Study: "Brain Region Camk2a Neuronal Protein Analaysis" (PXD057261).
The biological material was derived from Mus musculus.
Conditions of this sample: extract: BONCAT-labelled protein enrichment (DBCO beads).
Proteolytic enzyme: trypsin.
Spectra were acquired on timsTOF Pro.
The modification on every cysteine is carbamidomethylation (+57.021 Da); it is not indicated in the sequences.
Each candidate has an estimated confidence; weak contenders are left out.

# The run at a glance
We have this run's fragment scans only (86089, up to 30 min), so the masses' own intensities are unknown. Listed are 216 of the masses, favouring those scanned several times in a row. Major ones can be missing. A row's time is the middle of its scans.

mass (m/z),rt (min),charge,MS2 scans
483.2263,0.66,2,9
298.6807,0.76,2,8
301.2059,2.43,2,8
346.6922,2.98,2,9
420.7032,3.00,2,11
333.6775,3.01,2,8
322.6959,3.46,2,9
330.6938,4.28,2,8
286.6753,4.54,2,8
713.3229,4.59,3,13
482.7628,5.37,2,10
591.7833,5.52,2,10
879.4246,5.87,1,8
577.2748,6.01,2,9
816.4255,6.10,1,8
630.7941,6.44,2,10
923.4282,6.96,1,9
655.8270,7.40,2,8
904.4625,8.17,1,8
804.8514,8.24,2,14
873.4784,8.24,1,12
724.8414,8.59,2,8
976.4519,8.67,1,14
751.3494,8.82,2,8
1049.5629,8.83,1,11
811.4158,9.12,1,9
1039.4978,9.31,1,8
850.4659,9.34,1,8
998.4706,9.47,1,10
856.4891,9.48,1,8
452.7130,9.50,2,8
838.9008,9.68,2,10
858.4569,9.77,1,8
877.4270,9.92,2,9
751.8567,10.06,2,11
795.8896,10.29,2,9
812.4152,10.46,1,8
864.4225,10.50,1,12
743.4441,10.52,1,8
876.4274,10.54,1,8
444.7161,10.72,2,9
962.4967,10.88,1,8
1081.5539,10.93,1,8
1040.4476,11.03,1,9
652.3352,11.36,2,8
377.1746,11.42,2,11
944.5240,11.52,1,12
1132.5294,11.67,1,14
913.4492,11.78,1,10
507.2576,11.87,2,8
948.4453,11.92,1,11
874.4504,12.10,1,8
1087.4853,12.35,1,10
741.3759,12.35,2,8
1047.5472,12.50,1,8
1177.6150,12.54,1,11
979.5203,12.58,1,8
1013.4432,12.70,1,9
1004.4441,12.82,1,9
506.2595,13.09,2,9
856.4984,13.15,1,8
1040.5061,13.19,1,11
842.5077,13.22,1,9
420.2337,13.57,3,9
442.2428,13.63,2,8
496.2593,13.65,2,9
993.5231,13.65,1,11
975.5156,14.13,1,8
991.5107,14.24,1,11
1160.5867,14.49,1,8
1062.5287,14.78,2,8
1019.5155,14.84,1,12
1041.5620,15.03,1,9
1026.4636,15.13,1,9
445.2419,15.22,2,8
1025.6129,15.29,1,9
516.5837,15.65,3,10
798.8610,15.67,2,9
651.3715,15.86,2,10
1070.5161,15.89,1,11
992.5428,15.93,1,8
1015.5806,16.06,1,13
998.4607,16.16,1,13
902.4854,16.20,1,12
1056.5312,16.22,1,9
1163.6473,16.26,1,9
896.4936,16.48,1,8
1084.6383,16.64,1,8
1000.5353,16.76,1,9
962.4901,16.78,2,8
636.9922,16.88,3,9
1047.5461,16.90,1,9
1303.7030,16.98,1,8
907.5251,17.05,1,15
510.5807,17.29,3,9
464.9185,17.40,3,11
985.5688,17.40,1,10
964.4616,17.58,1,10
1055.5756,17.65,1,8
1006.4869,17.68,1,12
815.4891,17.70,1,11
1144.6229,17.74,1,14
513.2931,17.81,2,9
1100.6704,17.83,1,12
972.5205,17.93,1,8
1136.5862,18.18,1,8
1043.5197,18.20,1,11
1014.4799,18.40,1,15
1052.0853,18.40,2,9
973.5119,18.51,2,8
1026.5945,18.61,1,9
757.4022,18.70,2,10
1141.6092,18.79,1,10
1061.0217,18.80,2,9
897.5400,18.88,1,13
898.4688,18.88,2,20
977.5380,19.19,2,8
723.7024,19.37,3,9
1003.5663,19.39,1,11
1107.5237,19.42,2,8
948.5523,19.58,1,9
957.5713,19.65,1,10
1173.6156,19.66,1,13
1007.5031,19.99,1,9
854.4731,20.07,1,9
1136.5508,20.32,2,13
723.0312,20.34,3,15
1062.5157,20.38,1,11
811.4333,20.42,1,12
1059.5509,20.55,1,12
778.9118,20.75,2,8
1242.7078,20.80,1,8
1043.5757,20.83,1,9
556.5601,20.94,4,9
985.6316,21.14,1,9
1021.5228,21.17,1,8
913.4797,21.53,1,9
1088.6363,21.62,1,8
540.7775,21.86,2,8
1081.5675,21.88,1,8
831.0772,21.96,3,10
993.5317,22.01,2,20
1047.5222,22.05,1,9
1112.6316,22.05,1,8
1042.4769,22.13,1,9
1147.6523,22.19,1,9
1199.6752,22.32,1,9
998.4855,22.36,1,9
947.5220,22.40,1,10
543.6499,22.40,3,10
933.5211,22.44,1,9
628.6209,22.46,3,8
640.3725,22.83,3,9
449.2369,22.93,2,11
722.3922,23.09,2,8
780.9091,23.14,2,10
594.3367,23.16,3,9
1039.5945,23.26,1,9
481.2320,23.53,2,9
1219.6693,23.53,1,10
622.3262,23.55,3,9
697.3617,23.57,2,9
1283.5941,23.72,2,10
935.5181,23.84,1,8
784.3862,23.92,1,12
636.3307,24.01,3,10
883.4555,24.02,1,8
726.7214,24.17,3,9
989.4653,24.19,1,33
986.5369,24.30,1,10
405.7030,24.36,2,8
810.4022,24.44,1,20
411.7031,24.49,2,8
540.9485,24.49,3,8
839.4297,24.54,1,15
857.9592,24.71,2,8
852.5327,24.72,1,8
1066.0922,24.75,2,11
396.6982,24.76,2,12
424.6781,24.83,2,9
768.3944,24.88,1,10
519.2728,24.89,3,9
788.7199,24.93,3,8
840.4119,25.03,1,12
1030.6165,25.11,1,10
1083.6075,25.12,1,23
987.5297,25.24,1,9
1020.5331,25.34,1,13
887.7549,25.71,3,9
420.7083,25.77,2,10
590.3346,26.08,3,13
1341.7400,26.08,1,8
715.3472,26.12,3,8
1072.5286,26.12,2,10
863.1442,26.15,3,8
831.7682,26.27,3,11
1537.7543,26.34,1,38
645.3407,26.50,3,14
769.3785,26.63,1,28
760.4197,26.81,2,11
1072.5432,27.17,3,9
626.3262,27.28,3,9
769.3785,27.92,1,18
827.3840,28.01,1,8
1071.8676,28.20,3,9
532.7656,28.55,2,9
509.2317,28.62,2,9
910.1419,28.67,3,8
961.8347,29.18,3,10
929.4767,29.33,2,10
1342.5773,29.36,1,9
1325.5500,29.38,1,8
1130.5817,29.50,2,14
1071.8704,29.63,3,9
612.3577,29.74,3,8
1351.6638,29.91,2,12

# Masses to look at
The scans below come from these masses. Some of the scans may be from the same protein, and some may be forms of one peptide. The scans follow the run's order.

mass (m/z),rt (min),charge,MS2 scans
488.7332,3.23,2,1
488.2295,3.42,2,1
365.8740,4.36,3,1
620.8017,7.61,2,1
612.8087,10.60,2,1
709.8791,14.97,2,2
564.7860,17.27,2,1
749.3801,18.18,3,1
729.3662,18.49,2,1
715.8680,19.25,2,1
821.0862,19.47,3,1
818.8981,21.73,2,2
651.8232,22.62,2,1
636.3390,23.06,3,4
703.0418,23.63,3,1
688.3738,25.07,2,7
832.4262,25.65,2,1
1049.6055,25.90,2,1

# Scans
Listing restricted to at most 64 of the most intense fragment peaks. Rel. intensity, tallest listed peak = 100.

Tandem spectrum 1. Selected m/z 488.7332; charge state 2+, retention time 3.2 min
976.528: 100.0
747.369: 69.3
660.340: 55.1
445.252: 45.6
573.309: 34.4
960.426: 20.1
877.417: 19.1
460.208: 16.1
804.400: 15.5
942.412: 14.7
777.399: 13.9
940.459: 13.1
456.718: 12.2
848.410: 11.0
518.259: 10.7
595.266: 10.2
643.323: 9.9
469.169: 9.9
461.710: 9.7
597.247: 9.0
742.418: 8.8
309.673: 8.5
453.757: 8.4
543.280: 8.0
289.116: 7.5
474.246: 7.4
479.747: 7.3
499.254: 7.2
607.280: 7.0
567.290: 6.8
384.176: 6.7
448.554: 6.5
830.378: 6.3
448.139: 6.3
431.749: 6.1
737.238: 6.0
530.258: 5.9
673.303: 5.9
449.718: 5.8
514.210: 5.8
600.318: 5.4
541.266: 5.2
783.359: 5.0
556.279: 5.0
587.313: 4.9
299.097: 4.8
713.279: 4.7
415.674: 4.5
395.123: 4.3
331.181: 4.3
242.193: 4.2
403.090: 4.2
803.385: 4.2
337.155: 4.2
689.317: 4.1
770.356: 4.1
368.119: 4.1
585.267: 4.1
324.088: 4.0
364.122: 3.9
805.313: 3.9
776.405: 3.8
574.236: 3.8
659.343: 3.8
Leading candidate: GNGSSQAGAAR isolated at M+1
P(correct): 50%
Alternatives: GN(+0.98)GSSQAGAAR 50%
The extra dalton could be deamidation or an isotope peak.
Protein: Ras-related protein Rab-21 (Rab21, P35282)
Fragment ions for the first candidate:
- 747.369: y8
- 660.340: y7
- 445.252: y5
- 573.309: y6
- 804.400: y9
- 643.323: y7-NH3
- 556.279: y6-NH3
- 299.097: b4-NH3
- 713.279: b9-NH3

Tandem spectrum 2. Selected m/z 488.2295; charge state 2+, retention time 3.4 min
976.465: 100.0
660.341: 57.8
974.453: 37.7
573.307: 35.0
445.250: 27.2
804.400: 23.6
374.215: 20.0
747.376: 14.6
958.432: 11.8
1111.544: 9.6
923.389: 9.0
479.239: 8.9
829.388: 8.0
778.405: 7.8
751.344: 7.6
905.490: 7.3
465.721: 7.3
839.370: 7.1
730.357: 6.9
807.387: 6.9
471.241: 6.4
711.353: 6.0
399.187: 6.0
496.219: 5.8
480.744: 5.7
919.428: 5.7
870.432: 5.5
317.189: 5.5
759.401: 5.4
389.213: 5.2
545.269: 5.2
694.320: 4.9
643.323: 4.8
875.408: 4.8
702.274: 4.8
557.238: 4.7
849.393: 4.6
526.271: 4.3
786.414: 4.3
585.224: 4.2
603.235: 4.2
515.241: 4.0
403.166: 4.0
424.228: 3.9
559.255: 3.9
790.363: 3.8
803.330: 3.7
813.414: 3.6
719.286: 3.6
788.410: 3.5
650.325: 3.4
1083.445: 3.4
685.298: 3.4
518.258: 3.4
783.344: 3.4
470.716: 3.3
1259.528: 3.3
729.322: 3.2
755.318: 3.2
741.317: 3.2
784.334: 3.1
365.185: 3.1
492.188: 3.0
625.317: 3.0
Leading candidate: GNGSSQAGAAR
P(correct): 90%
Protein: Ras-related protein Rab-21 (Rab21, P35282)
Fragment ions:
- 660.341: y7
- 573.307: y6
- 445.250: y5
- 804.400: y9
- 374.215: y4
- 747.376: y8
- 730.357: y8-NH3
- 317.189: y3
- 643.323: y7-NH3
- 585.224: b7-NH3
- 783.344: b10-H2O
- 784.334: b10-NH3
- 365.185: y8-H2O++

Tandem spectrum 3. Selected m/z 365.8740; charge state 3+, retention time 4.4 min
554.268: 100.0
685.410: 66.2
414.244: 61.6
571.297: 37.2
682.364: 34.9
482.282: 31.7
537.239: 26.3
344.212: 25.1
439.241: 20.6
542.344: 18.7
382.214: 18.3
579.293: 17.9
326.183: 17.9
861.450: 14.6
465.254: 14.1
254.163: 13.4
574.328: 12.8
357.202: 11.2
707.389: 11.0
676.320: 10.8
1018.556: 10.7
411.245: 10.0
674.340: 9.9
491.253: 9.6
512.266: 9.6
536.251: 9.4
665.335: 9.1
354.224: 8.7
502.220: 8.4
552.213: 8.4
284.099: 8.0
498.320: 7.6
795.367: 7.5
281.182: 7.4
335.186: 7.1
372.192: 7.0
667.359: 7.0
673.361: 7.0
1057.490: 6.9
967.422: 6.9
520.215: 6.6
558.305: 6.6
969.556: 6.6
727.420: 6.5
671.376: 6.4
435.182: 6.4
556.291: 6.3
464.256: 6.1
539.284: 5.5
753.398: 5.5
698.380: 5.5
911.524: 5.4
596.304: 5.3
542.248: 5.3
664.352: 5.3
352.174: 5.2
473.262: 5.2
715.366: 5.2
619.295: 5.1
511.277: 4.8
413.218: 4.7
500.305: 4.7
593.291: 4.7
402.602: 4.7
Leading candidate: RPQGDKAPAR
P(correct): 99%
Protein: Dystroglycan 1 (Dag1, Q62165)
Fragment ions:
- 554.268: b5
- 414.244: y4
- 682.364: b6
- 537.239: b5-NH3
- 439.241: b4
- 542.344: y5
- 382.214: b3
- 326.183: y3-NH3
- 254.163: b2
- 411.245: a4
- 536.251: b5-H2O
- 665.335: b6-NH3
- 354.224: a3
- 753.398: b7
- 664.352: b6-H2O
- 413.218: y8-NH3++

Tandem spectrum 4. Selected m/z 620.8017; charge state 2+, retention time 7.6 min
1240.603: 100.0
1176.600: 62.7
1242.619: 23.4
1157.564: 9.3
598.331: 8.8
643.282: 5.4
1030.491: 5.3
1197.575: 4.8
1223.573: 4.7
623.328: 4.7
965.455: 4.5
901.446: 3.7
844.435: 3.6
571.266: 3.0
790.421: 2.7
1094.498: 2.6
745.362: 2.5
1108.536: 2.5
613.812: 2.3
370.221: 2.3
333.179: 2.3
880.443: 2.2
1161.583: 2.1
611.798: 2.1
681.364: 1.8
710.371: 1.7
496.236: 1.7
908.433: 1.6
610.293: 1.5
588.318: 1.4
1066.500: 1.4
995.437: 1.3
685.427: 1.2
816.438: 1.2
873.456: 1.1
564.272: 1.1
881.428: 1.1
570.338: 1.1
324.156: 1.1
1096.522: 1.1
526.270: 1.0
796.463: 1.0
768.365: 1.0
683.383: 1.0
Leading candidate: VNRLDM(+15.99)YGEK
P(correct): 90%
Protein: AP-3 complex subunit mu-2 (Ap3m2, Q8R2R9) (or a close relative)
Fragment ions:
- 1240.603: prec
- 598.331: b5
- 643.282: y5
- 965.455: b8
- 844.435: b7-CH4SO
- 571.266: y9++
- 1094.498: b9
- 745.362: b6
- 370.221: b3
- 333.179: y3
- 880.443: a7
- 611.798: prec-H2O++
- 496.236: y4
- 908.433: b7
- 1066.500: a9
- 570.338: a5

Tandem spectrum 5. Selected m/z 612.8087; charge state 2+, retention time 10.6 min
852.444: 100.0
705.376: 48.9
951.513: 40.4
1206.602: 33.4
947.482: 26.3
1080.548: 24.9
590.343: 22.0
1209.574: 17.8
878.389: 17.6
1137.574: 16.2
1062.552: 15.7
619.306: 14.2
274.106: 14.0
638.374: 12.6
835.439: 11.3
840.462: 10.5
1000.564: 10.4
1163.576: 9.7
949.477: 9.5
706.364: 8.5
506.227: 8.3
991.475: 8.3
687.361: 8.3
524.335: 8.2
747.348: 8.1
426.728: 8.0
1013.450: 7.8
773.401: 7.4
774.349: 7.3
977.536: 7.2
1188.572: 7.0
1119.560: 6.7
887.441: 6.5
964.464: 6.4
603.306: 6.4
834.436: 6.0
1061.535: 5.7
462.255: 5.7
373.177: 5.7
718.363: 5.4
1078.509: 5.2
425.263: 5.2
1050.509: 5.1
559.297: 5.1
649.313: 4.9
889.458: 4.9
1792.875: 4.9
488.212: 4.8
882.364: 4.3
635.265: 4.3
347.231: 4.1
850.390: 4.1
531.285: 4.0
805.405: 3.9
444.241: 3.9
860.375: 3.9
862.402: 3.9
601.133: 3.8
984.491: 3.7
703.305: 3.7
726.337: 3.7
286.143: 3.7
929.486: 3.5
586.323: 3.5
Leading candidate: SGEVFDKDLSK
P(correct): 99%
Protein: Disheveled-associated activator of morphogenesis 1 (Daam1, Q8BPM0) (or a close relative)
Fragment ions:
- 852.444: y7
- 705.376: y6
- 951.513: y8
- 1080.548: y9
- 590.343: y5
- 878.389: b8
- 1137.574: y10
- 1062.552: y9-H2O
- 274.106: b3
- 506.227: int. FDKD
- 991.475: b9
- 687.361: y6-H2O
- 426.728: y7++
- 1119.560: y10-H2O
- 834.436: y7-H2O
- 462.255: y4
- 373.177: b4
- 1078.509: b10
- 1050.509: a10
- 635.265: b6
- 347.231: y3
- 850.390: a8
- 444.241: y4-H2O
- 860.375: b8-H2O

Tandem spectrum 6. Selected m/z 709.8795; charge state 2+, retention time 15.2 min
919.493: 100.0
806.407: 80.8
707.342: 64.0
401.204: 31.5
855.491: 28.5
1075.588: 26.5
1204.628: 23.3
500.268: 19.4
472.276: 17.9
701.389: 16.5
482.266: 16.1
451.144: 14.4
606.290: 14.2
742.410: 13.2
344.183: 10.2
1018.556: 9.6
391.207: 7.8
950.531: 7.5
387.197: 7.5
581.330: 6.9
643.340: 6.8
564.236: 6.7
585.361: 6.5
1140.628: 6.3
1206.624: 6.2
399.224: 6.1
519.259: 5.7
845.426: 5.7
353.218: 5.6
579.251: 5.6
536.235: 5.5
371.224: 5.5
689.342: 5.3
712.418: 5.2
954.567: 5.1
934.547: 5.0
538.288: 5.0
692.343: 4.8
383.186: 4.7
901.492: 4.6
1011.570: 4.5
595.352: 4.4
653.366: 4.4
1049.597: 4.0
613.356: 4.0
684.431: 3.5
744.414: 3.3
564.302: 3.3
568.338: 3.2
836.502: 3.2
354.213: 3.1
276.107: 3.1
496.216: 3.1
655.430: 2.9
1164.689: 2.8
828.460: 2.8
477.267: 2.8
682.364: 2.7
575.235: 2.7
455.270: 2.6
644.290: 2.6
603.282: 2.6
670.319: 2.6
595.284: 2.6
Leading candidate: TIEGVIVTSQM(+15.99)PK
P(correct): 99%
Protein: AP-3 complex subunit mu-2 (Ap3m2, Q8R2R9)
Fragment ions:
- 919.493: y8
- 806.407: y7
- 707.342: y6
- 401.204: b4
- 855.491: y8-CH4SO
- 1075.588: y10
- 1204.628: y11
- 500.268: b5
- 472.276: a5
- 482.266: b5-H2O
- 606.290: y5
- 742.410: y7-CH4SO
- 344.183: b3
- 1018.556: y9
- 391.207: y3
- 643.340: y6-CH4SO
- 585.361: a6
- 1140.628: y11-CH4SO
- 399.224: int. IEGV
- 519.259: y4
- 689.342: y6-H2O
- 712.418: b7
- 954.567: y9-CH4SO
- 538.288: y10++
- 383.186: b4-H2O
- 901.492: y8-H2O
- 595.352: b6-H2O
- 613.356: b6
- 684.431: a7

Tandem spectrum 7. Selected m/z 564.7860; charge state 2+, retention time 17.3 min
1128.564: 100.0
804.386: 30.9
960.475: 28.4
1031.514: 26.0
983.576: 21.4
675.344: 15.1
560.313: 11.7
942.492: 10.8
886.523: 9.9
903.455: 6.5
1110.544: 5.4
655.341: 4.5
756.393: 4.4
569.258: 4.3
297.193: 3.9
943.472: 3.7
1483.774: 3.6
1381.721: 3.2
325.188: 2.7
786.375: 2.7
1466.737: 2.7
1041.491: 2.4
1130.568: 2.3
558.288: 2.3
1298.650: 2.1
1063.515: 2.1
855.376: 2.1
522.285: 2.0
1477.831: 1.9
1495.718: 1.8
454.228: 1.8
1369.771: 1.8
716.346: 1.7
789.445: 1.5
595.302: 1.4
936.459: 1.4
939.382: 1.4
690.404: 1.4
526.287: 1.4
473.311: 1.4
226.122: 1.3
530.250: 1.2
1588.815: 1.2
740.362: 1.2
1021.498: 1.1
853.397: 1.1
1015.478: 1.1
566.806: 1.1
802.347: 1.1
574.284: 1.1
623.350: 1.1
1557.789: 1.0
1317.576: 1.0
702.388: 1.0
Leading candidate: PAGVEDGQTVR
P(correct): 99%
Protein: DnaJ homolog subfamily A member 3, mitochondrial (Dnaja3, Q99M87)
Fragment ions:
- 1128.564: prec
- 804.386: y7
- 960.475: y9
- 1031.514: y10
- 675.344: y6
- 560.313: y5
- 903.455: y8
- 569.258: b6
- 297.193: a4
- 325.188: b4
- 786.375: y7-H2O
- 454.228: b5
- 226.122: b3

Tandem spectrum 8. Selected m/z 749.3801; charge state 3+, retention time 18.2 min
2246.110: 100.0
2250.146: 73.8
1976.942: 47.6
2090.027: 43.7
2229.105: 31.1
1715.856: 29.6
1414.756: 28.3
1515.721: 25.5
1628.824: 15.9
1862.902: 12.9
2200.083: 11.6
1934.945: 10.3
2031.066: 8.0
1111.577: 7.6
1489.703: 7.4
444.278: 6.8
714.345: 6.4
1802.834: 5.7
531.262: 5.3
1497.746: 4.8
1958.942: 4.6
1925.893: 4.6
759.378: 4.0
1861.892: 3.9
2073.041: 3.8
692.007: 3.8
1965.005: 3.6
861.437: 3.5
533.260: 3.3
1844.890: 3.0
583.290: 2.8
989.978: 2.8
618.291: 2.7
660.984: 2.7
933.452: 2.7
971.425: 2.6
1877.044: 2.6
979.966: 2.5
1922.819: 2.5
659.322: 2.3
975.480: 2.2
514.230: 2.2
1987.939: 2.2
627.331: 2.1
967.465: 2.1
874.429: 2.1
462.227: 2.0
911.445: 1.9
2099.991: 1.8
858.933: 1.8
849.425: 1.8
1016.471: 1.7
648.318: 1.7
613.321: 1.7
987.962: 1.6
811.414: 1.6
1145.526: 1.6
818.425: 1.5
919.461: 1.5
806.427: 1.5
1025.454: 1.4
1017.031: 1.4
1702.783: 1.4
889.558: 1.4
Leading candidate: GVLNM(+15.99)SLTPSQGTHTFDPVTK
P(correct): 90%
Protein: AP-3 complex subunit mu-2 (Ap3m2, Q8R2R9)
Fragment ions:
- 2246.110: prec
- 1976.942: y18
- 2090.027: y19
- 1715.856: y16
- 1515.721: y14
- 1628.824: y15
- 1862.902: y17
- 1934.945: b19-CH4SO
- 444.278: y4
- 714.345: b7-NH3
- 1802.834: b17
- 531.262: b5
- 1497.746: y14-H2O
- 1958.942: y18-H2O
- 1844.890: y17-H2O
- 618.291: b6
- 979.966: y18-H2O++
- 659.322: y12++
- 514.230: b5-NH3
- 2099.991: b20
- 849.425: y16-H2O++

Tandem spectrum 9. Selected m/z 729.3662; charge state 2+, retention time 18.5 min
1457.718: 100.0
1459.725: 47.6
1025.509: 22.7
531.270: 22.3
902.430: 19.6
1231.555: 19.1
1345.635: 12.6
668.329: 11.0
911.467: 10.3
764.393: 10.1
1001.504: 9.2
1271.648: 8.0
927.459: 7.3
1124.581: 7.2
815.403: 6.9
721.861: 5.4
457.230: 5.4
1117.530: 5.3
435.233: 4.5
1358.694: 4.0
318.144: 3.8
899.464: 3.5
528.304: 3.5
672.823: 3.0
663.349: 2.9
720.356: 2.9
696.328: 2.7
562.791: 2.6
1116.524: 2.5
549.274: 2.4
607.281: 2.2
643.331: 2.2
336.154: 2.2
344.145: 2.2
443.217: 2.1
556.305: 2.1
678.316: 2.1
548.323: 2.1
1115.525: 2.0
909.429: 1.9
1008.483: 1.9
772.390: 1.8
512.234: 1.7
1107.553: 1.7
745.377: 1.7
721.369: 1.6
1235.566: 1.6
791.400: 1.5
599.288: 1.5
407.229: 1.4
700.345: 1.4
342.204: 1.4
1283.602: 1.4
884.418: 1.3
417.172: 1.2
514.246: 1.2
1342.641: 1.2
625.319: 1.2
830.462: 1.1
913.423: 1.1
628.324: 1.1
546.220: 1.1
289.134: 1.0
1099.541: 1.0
Leading candidate: LLDDVSFHPCVR
P(correct): 99%
Protein: AP-3 complex subunit mu-2 (Ap3m2, Q8R2R9)
Fragment ions:
- 1457.718: prec
- 531.270: y4
- 902.430: y7
- 1231.555: y10
- 668.329: y5
- 1001.504: y8
- 927.459: b8
- 815.403: y6
- 457.230: b4
- 899.464: a8
- 528.304: a5
- 672.823: y11++
- 720.356: prec-H2O++
- 1116.524: y9
- 607.281: y10-H2O++
- 643.331: b6
- 344.145: int. LDD
- 443.217: int. LDDV
- 556.305: b5
- 772.390: b7-H2O
- 342.204: b3
- 1283.602: b11
- 884.418: y7-H2O
- 514.246: y4-NH3
- 625.319: b6-H2O

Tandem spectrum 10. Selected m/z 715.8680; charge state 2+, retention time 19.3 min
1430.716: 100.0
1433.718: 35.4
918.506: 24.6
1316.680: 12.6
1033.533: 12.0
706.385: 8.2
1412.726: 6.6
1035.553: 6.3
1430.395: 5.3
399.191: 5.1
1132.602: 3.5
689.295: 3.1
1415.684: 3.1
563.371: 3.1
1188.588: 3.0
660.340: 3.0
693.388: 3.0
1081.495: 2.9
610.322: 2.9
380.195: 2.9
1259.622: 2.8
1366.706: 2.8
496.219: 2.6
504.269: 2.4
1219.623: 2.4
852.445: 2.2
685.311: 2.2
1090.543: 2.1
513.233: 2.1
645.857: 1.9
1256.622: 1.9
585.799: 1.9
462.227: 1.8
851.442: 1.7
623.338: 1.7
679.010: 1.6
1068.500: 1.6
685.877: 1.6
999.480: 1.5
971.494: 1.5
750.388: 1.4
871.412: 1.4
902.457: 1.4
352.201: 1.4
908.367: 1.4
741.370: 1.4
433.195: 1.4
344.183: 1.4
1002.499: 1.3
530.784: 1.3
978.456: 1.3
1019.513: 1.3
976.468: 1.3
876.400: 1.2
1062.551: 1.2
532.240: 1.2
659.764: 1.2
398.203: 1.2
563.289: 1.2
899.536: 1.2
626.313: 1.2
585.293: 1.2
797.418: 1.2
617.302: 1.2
Leading candidate: GGPSVDPEELFRK
P(correct): 99%
Protein: DnaJ homolog subfamily A member 3, mitochondrial (Dnaja3, Q99M87)
Fragment ions:
- 918.506: y7
- 1316.680: y11
- 1033.533: y8
- 399.191: int. PSVD
- 1132.602: y9
- 563.371: y4
- 610.322: y10++
- 380.195: b5-H2O
- 1219.623: y10
- 513.233: b6
- 398.203: b5

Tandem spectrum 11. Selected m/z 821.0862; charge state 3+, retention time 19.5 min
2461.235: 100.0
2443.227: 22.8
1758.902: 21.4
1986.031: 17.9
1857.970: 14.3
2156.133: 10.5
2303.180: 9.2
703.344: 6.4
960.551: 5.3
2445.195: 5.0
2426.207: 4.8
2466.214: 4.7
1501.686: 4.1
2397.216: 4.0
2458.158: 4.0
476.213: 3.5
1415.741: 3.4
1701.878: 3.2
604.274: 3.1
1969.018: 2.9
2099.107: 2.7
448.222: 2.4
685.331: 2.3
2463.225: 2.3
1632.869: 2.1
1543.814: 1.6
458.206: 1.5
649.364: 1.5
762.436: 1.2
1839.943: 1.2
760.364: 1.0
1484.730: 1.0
Leading candidate: GTM(+15.99)GLQVGASKPDENPTINLQFK
P(correct): 99%
Protein: AP-3 complex subunit mu-2 (Ap3m2, Q8R2R9)
Fragment ions:
- 2461.235: prec
- 1758.902: y16
- 1986.031: y18
- 1857.970: y17
- 2156.133: y20
- 2303.180: y21
- 703.344: b7
- 960.551: y8
- 1501.686: b15
- 476.213: b5
- 1701.878: y15
- 604.274: b6
- 1969.018: y18-NH3
- 2099.107: y19
- 448.222: a5
- 685.331: b7-H2O
- 1543.814: y13
- 458.206: b5-H2O
- 649.364: y5
- 1839.943: y17-H2O
- 760.364: b8

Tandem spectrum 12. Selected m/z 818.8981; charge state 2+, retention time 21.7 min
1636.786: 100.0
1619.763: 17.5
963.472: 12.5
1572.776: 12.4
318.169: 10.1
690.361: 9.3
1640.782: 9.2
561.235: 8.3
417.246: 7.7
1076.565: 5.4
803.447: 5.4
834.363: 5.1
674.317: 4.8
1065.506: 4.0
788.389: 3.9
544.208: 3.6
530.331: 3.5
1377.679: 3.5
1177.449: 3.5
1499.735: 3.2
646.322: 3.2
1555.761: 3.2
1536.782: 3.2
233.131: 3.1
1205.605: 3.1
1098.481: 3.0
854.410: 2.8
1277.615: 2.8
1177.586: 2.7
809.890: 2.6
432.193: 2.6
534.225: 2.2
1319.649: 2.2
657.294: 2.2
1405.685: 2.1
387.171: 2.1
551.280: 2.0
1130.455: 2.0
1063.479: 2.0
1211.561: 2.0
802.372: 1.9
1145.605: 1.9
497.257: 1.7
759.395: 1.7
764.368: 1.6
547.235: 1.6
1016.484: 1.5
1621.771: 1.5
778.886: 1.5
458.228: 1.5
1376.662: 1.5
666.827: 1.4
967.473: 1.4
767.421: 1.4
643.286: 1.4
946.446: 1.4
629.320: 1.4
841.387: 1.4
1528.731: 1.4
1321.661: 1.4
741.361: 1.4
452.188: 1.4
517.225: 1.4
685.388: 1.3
Leading candidate: M(+15.99)LGNEICLCIVGNK
P(correct): 99%
Protein: Ras-related protein Rab-21 (Rab21, P35282)
Fragment ions:
- 1636.786: prec
- 963.472: y8
- 690.361: y6
- 561.235: b5
- 417.246: y4
- 1076.565: y9
- 803.447: y7
- 674.317: b6
- 544.208: b5-NH3
- 530.331: y5
- 646.322: a6
- 233.131: a2
- 1205.605: y10
- 809.890: prec-H2O++
- 432.193: b4
- 1319.649: y11
- 657.294: b6-NH3
- 547.235: int. ICLC
- 946.446: y8-NH3

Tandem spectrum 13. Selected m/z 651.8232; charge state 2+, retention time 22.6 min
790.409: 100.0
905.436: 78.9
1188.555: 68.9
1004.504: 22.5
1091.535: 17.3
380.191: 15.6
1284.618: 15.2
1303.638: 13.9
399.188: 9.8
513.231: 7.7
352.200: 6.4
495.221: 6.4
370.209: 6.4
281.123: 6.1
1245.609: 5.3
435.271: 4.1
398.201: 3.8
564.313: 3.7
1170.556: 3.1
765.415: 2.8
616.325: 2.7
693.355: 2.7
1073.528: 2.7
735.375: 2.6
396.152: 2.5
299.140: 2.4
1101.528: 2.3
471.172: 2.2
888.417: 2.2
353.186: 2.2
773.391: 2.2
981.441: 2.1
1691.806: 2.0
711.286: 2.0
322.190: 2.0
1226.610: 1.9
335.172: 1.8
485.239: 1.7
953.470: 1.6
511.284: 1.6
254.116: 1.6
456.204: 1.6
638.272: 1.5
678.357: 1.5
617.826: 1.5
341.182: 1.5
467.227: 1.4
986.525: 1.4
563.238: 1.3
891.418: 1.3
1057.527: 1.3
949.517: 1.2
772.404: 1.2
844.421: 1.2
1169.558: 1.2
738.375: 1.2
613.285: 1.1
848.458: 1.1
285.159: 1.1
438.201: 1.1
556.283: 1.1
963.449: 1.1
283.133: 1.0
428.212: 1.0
Against scan 10, the neutral mass is about 128.09 Da lighter. Recurring here: that scan's b5 and b6. Moved by the same mass: scan 10's y4 to 435.271 (y3 here), y7 to 790.409 (y6 here), y8 to 905.436 (y7 here), y9 to 1004.504 (y8 here), y10 to 1091.535 (y9 here).
Leading candidate: GGPSVDPEELFR
P(correct): 99%
Protein: DnaJ homolog subfamily A member 3, mitochondrial (Dnaja3, Q99M87)
Fragment ions:
- 790.409: y6
- 905.436: y7
- 1004.504: y8
- 1091.535: y9
- 380.191: b5-H2O
- 399.188: int. PSVD
- 513.231: b6
- 495.221: b6-H2O
- 370.209: a5
- 281.123: b4-H2O
- 1245.609: y11
- 435.271: y3
- 398.201: b5
- 564.313: y4
- 693.355: y5
- 1073.528: y9-H2O
- 471.172: int. DPEE
- 888.417: y7-NH3
- 322.190: y2
- 341.182: int. GPSV
- 772.404: y6-H2O
- 963.449: b10-H2O

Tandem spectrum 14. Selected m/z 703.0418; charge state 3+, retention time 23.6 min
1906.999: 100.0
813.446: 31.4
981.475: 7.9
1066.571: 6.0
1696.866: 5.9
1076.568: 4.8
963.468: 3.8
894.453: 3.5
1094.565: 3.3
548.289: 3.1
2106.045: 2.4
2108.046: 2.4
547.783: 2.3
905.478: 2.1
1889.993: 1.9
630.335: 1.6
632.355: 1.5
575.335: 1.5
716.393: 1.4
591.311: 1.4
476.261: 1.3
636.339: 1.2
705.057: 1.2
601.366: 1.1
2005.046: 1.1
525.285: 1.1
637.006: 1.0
Leading candidate: TVPLAGHVGFDSLPDQLVNK
P(correct): 90%
Protein: Septin-6 (Septin6, Q9R1T4)
Fragment ions:
- 1906.999: y18
- 813.446: y7
- 1066.571: a11
- 1696.866: y16
- 1094.565: b11
- 547.783: b11++
- 905.478: y17++
- 716.393: y6
- 476.261: int. PLAGH
- 636.339: y18+++
- 601.366: y5

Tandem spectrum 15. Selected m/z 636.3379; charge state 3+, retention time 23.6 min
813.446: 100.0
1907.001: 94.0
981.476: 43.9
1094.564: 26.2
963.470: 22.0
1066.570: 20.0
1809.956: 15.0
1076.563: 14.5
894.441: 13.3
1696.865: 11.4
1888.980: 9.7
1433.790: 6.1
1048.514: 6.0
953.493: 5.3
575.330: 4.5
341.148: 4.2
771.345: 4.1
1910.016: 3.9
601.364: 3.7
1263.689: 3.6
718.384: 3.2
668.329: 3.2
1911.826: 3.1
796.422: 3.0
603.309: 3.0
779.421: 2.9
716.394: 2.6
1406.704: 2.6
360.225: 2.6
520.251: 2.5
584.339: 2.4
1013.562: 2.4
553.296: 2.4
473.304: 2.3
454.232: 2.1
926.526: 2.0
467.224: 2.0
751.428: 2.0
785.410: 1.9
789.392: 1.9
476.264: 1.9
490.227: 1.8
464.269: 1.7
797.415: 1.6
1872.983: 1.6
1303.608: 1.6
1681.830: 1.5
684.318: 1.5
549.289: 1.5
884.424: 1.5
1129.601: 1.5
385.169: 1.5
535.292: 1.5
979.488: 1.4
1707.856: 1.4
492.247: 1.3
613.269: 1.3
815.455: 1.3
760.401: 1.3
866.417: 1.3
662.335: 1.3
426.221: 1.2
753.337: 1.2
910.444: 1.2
Against scan 14, this peptide measures about 200.11 Da lighter. Shared peaks include scan 14's y5, y6, y7 and y16. Moved by the same mass: that scan's b11 to 894.441 (b9 here).
Leading candidate: PLAGHVGFDSLPDQLVNK
P(correct): 99%
Protein: Septin-6 (Septin6, Q9R1T4)
Fragment ions:
- 813.446: y7
- 1907.001: prec
- 981.476: b10
- 1094.564: b11
- 963.470: b10-H2O
- 1066.570: a11
- 1809.956: y17
- 1076.563: b11-H2O
- 894.441: b9
- 1696.865: y16
- 575.330: b6
- 341.148: int. PDQ
- 601.364: y5
- 796.422: y7-NH3
- 779.421: b8
- 716.394: y6
- 360.225: y3
- 584.339: y5-NH3
- 1013.562: y9
- 553.296: int. PDQLV
- 473.304: y4
- 454.232: int. LPDQ
- 926.526: y8
- 751.428: a8
- 476.264: b5

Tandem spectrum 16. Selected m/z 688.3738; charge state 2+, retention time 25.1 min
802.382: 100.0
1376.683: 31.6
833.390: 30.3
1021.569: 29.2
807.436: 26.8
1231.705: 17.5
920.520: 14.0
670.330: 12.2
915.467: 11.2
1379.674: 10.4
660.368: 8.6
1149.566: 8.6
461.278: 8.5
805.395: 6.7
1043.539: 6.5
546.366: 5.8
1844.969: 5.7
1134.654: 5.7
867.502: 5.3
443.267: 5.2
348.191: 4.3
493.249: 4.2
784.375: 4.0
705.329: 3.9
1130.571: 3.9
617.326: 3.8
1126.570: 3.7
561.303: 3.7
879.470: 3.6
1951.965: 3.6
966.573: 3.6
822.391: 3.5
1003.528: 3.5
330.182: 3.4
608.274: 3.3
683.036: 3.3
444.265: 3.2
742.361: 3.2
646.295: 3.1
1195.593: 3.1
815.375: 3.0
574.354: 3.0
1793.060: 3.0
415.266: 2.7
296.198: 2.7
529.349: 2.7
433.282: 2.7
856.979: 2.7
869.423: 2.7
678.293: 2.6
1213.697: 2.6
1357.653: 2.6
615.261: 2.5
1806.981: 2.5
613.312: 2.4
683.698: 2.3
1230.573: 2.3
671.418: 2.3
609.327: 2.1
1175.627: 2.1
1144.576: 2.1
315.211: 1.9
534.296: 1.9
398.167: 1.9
Leading candidate: ILSFIPPDGNFR
P(correct): 99%
Protein: AP-3 complex subunit mu-2 (Ap3m2, Q8R2R9)
Fragment ions:
- 802.382: y7
- 915.467: y8
- 1149.566: y10
- 461.278: b4
- 546.366: a5
- 443.267: b4-H2O
- 348.191: int. LSF
- 493.249: y4
- 784.375: y7-H2O
- 705.329: y6
- 330.182: int. LSF-H2O
- 608.274: y5
- 574.354: b5
- 296.198: b3-H2O
- 433.282: a4
- 671.418: b6
Likely interfering peptide: HSQFIGYPITLFVEKER/3 at m/z 688.70, with b5 613.312, y5 660.368, b6 670.330, y6 807.436, b7 833.390, y7 920.520, y8 1021.569, y9 1134.654, b10 1144.576, y10 1231.705

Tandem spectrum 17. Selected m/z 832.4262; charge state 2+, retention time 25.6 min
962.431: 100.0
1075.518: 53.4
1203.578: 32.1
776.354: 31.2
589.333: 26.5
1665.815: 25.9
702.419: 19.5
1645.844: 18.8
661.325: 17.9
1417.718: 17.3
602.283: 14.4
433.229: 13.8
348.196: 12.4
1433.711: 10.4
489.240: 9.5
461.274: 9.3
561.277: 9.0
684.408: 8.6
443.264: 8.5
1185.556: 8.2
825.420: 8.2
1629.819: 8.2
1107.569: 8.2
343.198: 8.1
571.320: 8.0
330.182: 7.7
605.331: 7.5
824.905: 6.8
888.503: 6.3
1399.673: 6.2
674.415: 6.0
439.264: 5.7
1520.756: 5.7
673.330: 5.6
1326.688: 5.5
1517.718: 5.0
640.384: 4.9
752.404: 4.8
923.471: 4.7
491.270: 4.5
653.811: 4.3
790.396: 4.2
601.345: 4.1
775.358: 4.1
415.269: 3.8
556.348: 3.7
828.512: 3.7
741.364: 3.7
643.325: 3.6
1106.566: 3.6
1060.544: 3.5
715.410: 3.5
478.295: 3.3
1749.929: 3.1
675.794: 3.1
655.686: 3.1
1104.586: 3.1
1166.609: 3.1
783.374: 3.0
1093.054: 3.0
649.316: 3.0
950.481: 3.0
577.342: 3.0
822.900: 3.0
Leading candidate: FVTLQIWDTAGQER
P(correct): 99%
Protein: Ras-related protein Rab-9B (Rab9b, Q8BHH2)
Fragment ions:
- 962.431: y8
- 1075.518: y9
- 1203.578: y10
- 776.354: y7
- 589.333: b5
- 702.419: b6
- 661.325: y6
- 1417.718: y12
- 602.283: y10++
- 348.196: b3
- 489.240: y4
- 461.274: b4
- 684.408: b6-H2O
- 443.264: b4-H2O
- 1185.556: y10-H2O
- 343.198: int. TLQ
- 571.320: b5-H2O
- 330.182: b3-H2O
- 888.503: b7
- 1399.673: y12-H2O
- 643.325: y6-H2O
- 1104.586: b9

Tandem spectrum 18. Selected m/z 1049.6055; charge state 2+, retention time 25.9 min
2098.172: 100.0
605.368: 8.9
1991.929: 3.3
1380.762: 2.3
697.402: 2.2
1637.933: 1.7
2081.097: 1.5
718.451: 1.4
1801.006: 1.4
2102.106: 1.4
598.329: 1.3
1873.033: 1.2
Leading candidate: LLAYHVSAQNLVAIPVYVK
P(correct): 90%
Protein: AP-3 complex subunit mu-2 (Ap3m2, Q8R2R9)
Fragment ions:
- 605.368: y5
- 1380.762: b13
- 697.402: b6
- 1637.933: y15
- 718.451: y6
- 1801.006: y16
- 598.329: b5

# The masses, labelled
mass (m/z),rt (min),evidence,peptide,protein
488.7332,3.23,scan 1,GNGSSQAGAAR isolated at M+1 (uncertain),Rab21
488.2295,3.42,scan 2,GNGSSQAGAAR,Rab21
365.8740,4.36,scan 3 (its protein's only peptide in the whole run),RPQGDKAPAR,Dag1 (rests on one peptide)
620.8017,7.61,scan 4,VNRLDM(+15.99)YGEK,Ap3m2 (or a close relative)
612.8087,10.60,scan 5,SGEVFDKDLSK,Daam1 (or a close relative)
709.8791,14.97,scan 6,TIEGVIVTSQM(+15.99)PK,Ap3m2
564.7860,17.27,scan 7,PAGVEDGQTVR,Dnaja3
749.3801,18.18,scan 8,GVLNM(+15.99)SLTPSQGTHTFDPVTK,Ap3m2
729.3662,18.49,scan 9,LLDDVSFHPCVR,Ap3m2
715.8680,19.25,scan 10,GGPSVDPEELFRK,Dnaja3
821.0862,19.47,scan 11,GTM(+15.99)GLQVGASKPDENPTINLQFK,Ap3m2
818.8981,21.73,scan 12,M(+15.99)LGNEICLCIVGNK,Rab21
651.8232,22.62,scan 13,GGPSVDPEELFR,Dnaja3
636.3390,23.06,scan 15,PLAGHVGFDSLPDQLVNK,Septin6
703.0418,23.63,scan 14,TVPLAGHVGFDSLPDQLVNK,Septin6
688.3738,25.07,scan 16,ILSFIPPDGNFR,Ap3m2
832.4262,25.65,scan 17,FVTLQIWDTAGQER,Rab9b
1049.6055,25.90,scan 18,LLAYHVSAQNLVAIPVYVK,Ap3m2

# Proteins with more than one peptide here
- Scans 1, 2 and 12: 2 peptides of Ras-related protein Rab-21 (Rab21, P35282). These scans cover residues 118-131 and 190-200 of its 222 residues.
- Scans 4, 6, 8, 9, 11, 16 and 18: 7 peptides of AP-3 complex subunit mu-2 (Ap3m2, Q8R2R9). These scans cover residues 227-238, 247-277, 304-337, 356-378 and 389-398 of its 418 residues. 1 of the peptides could also come from a close relative.
- Scans 7, 10 and 13: 3 peptides of DnaJ homolog subfamily A member 3, mitochondrial (Dnaja3, Q99M87). These scans cover residues 176-188 and 309-319 of its 480 residues.
- Scans 14 and 15: 2 peptides of Septin-6 (Septin6, Q9R1T4). These scans cover residues 16-35 of its 434 residues.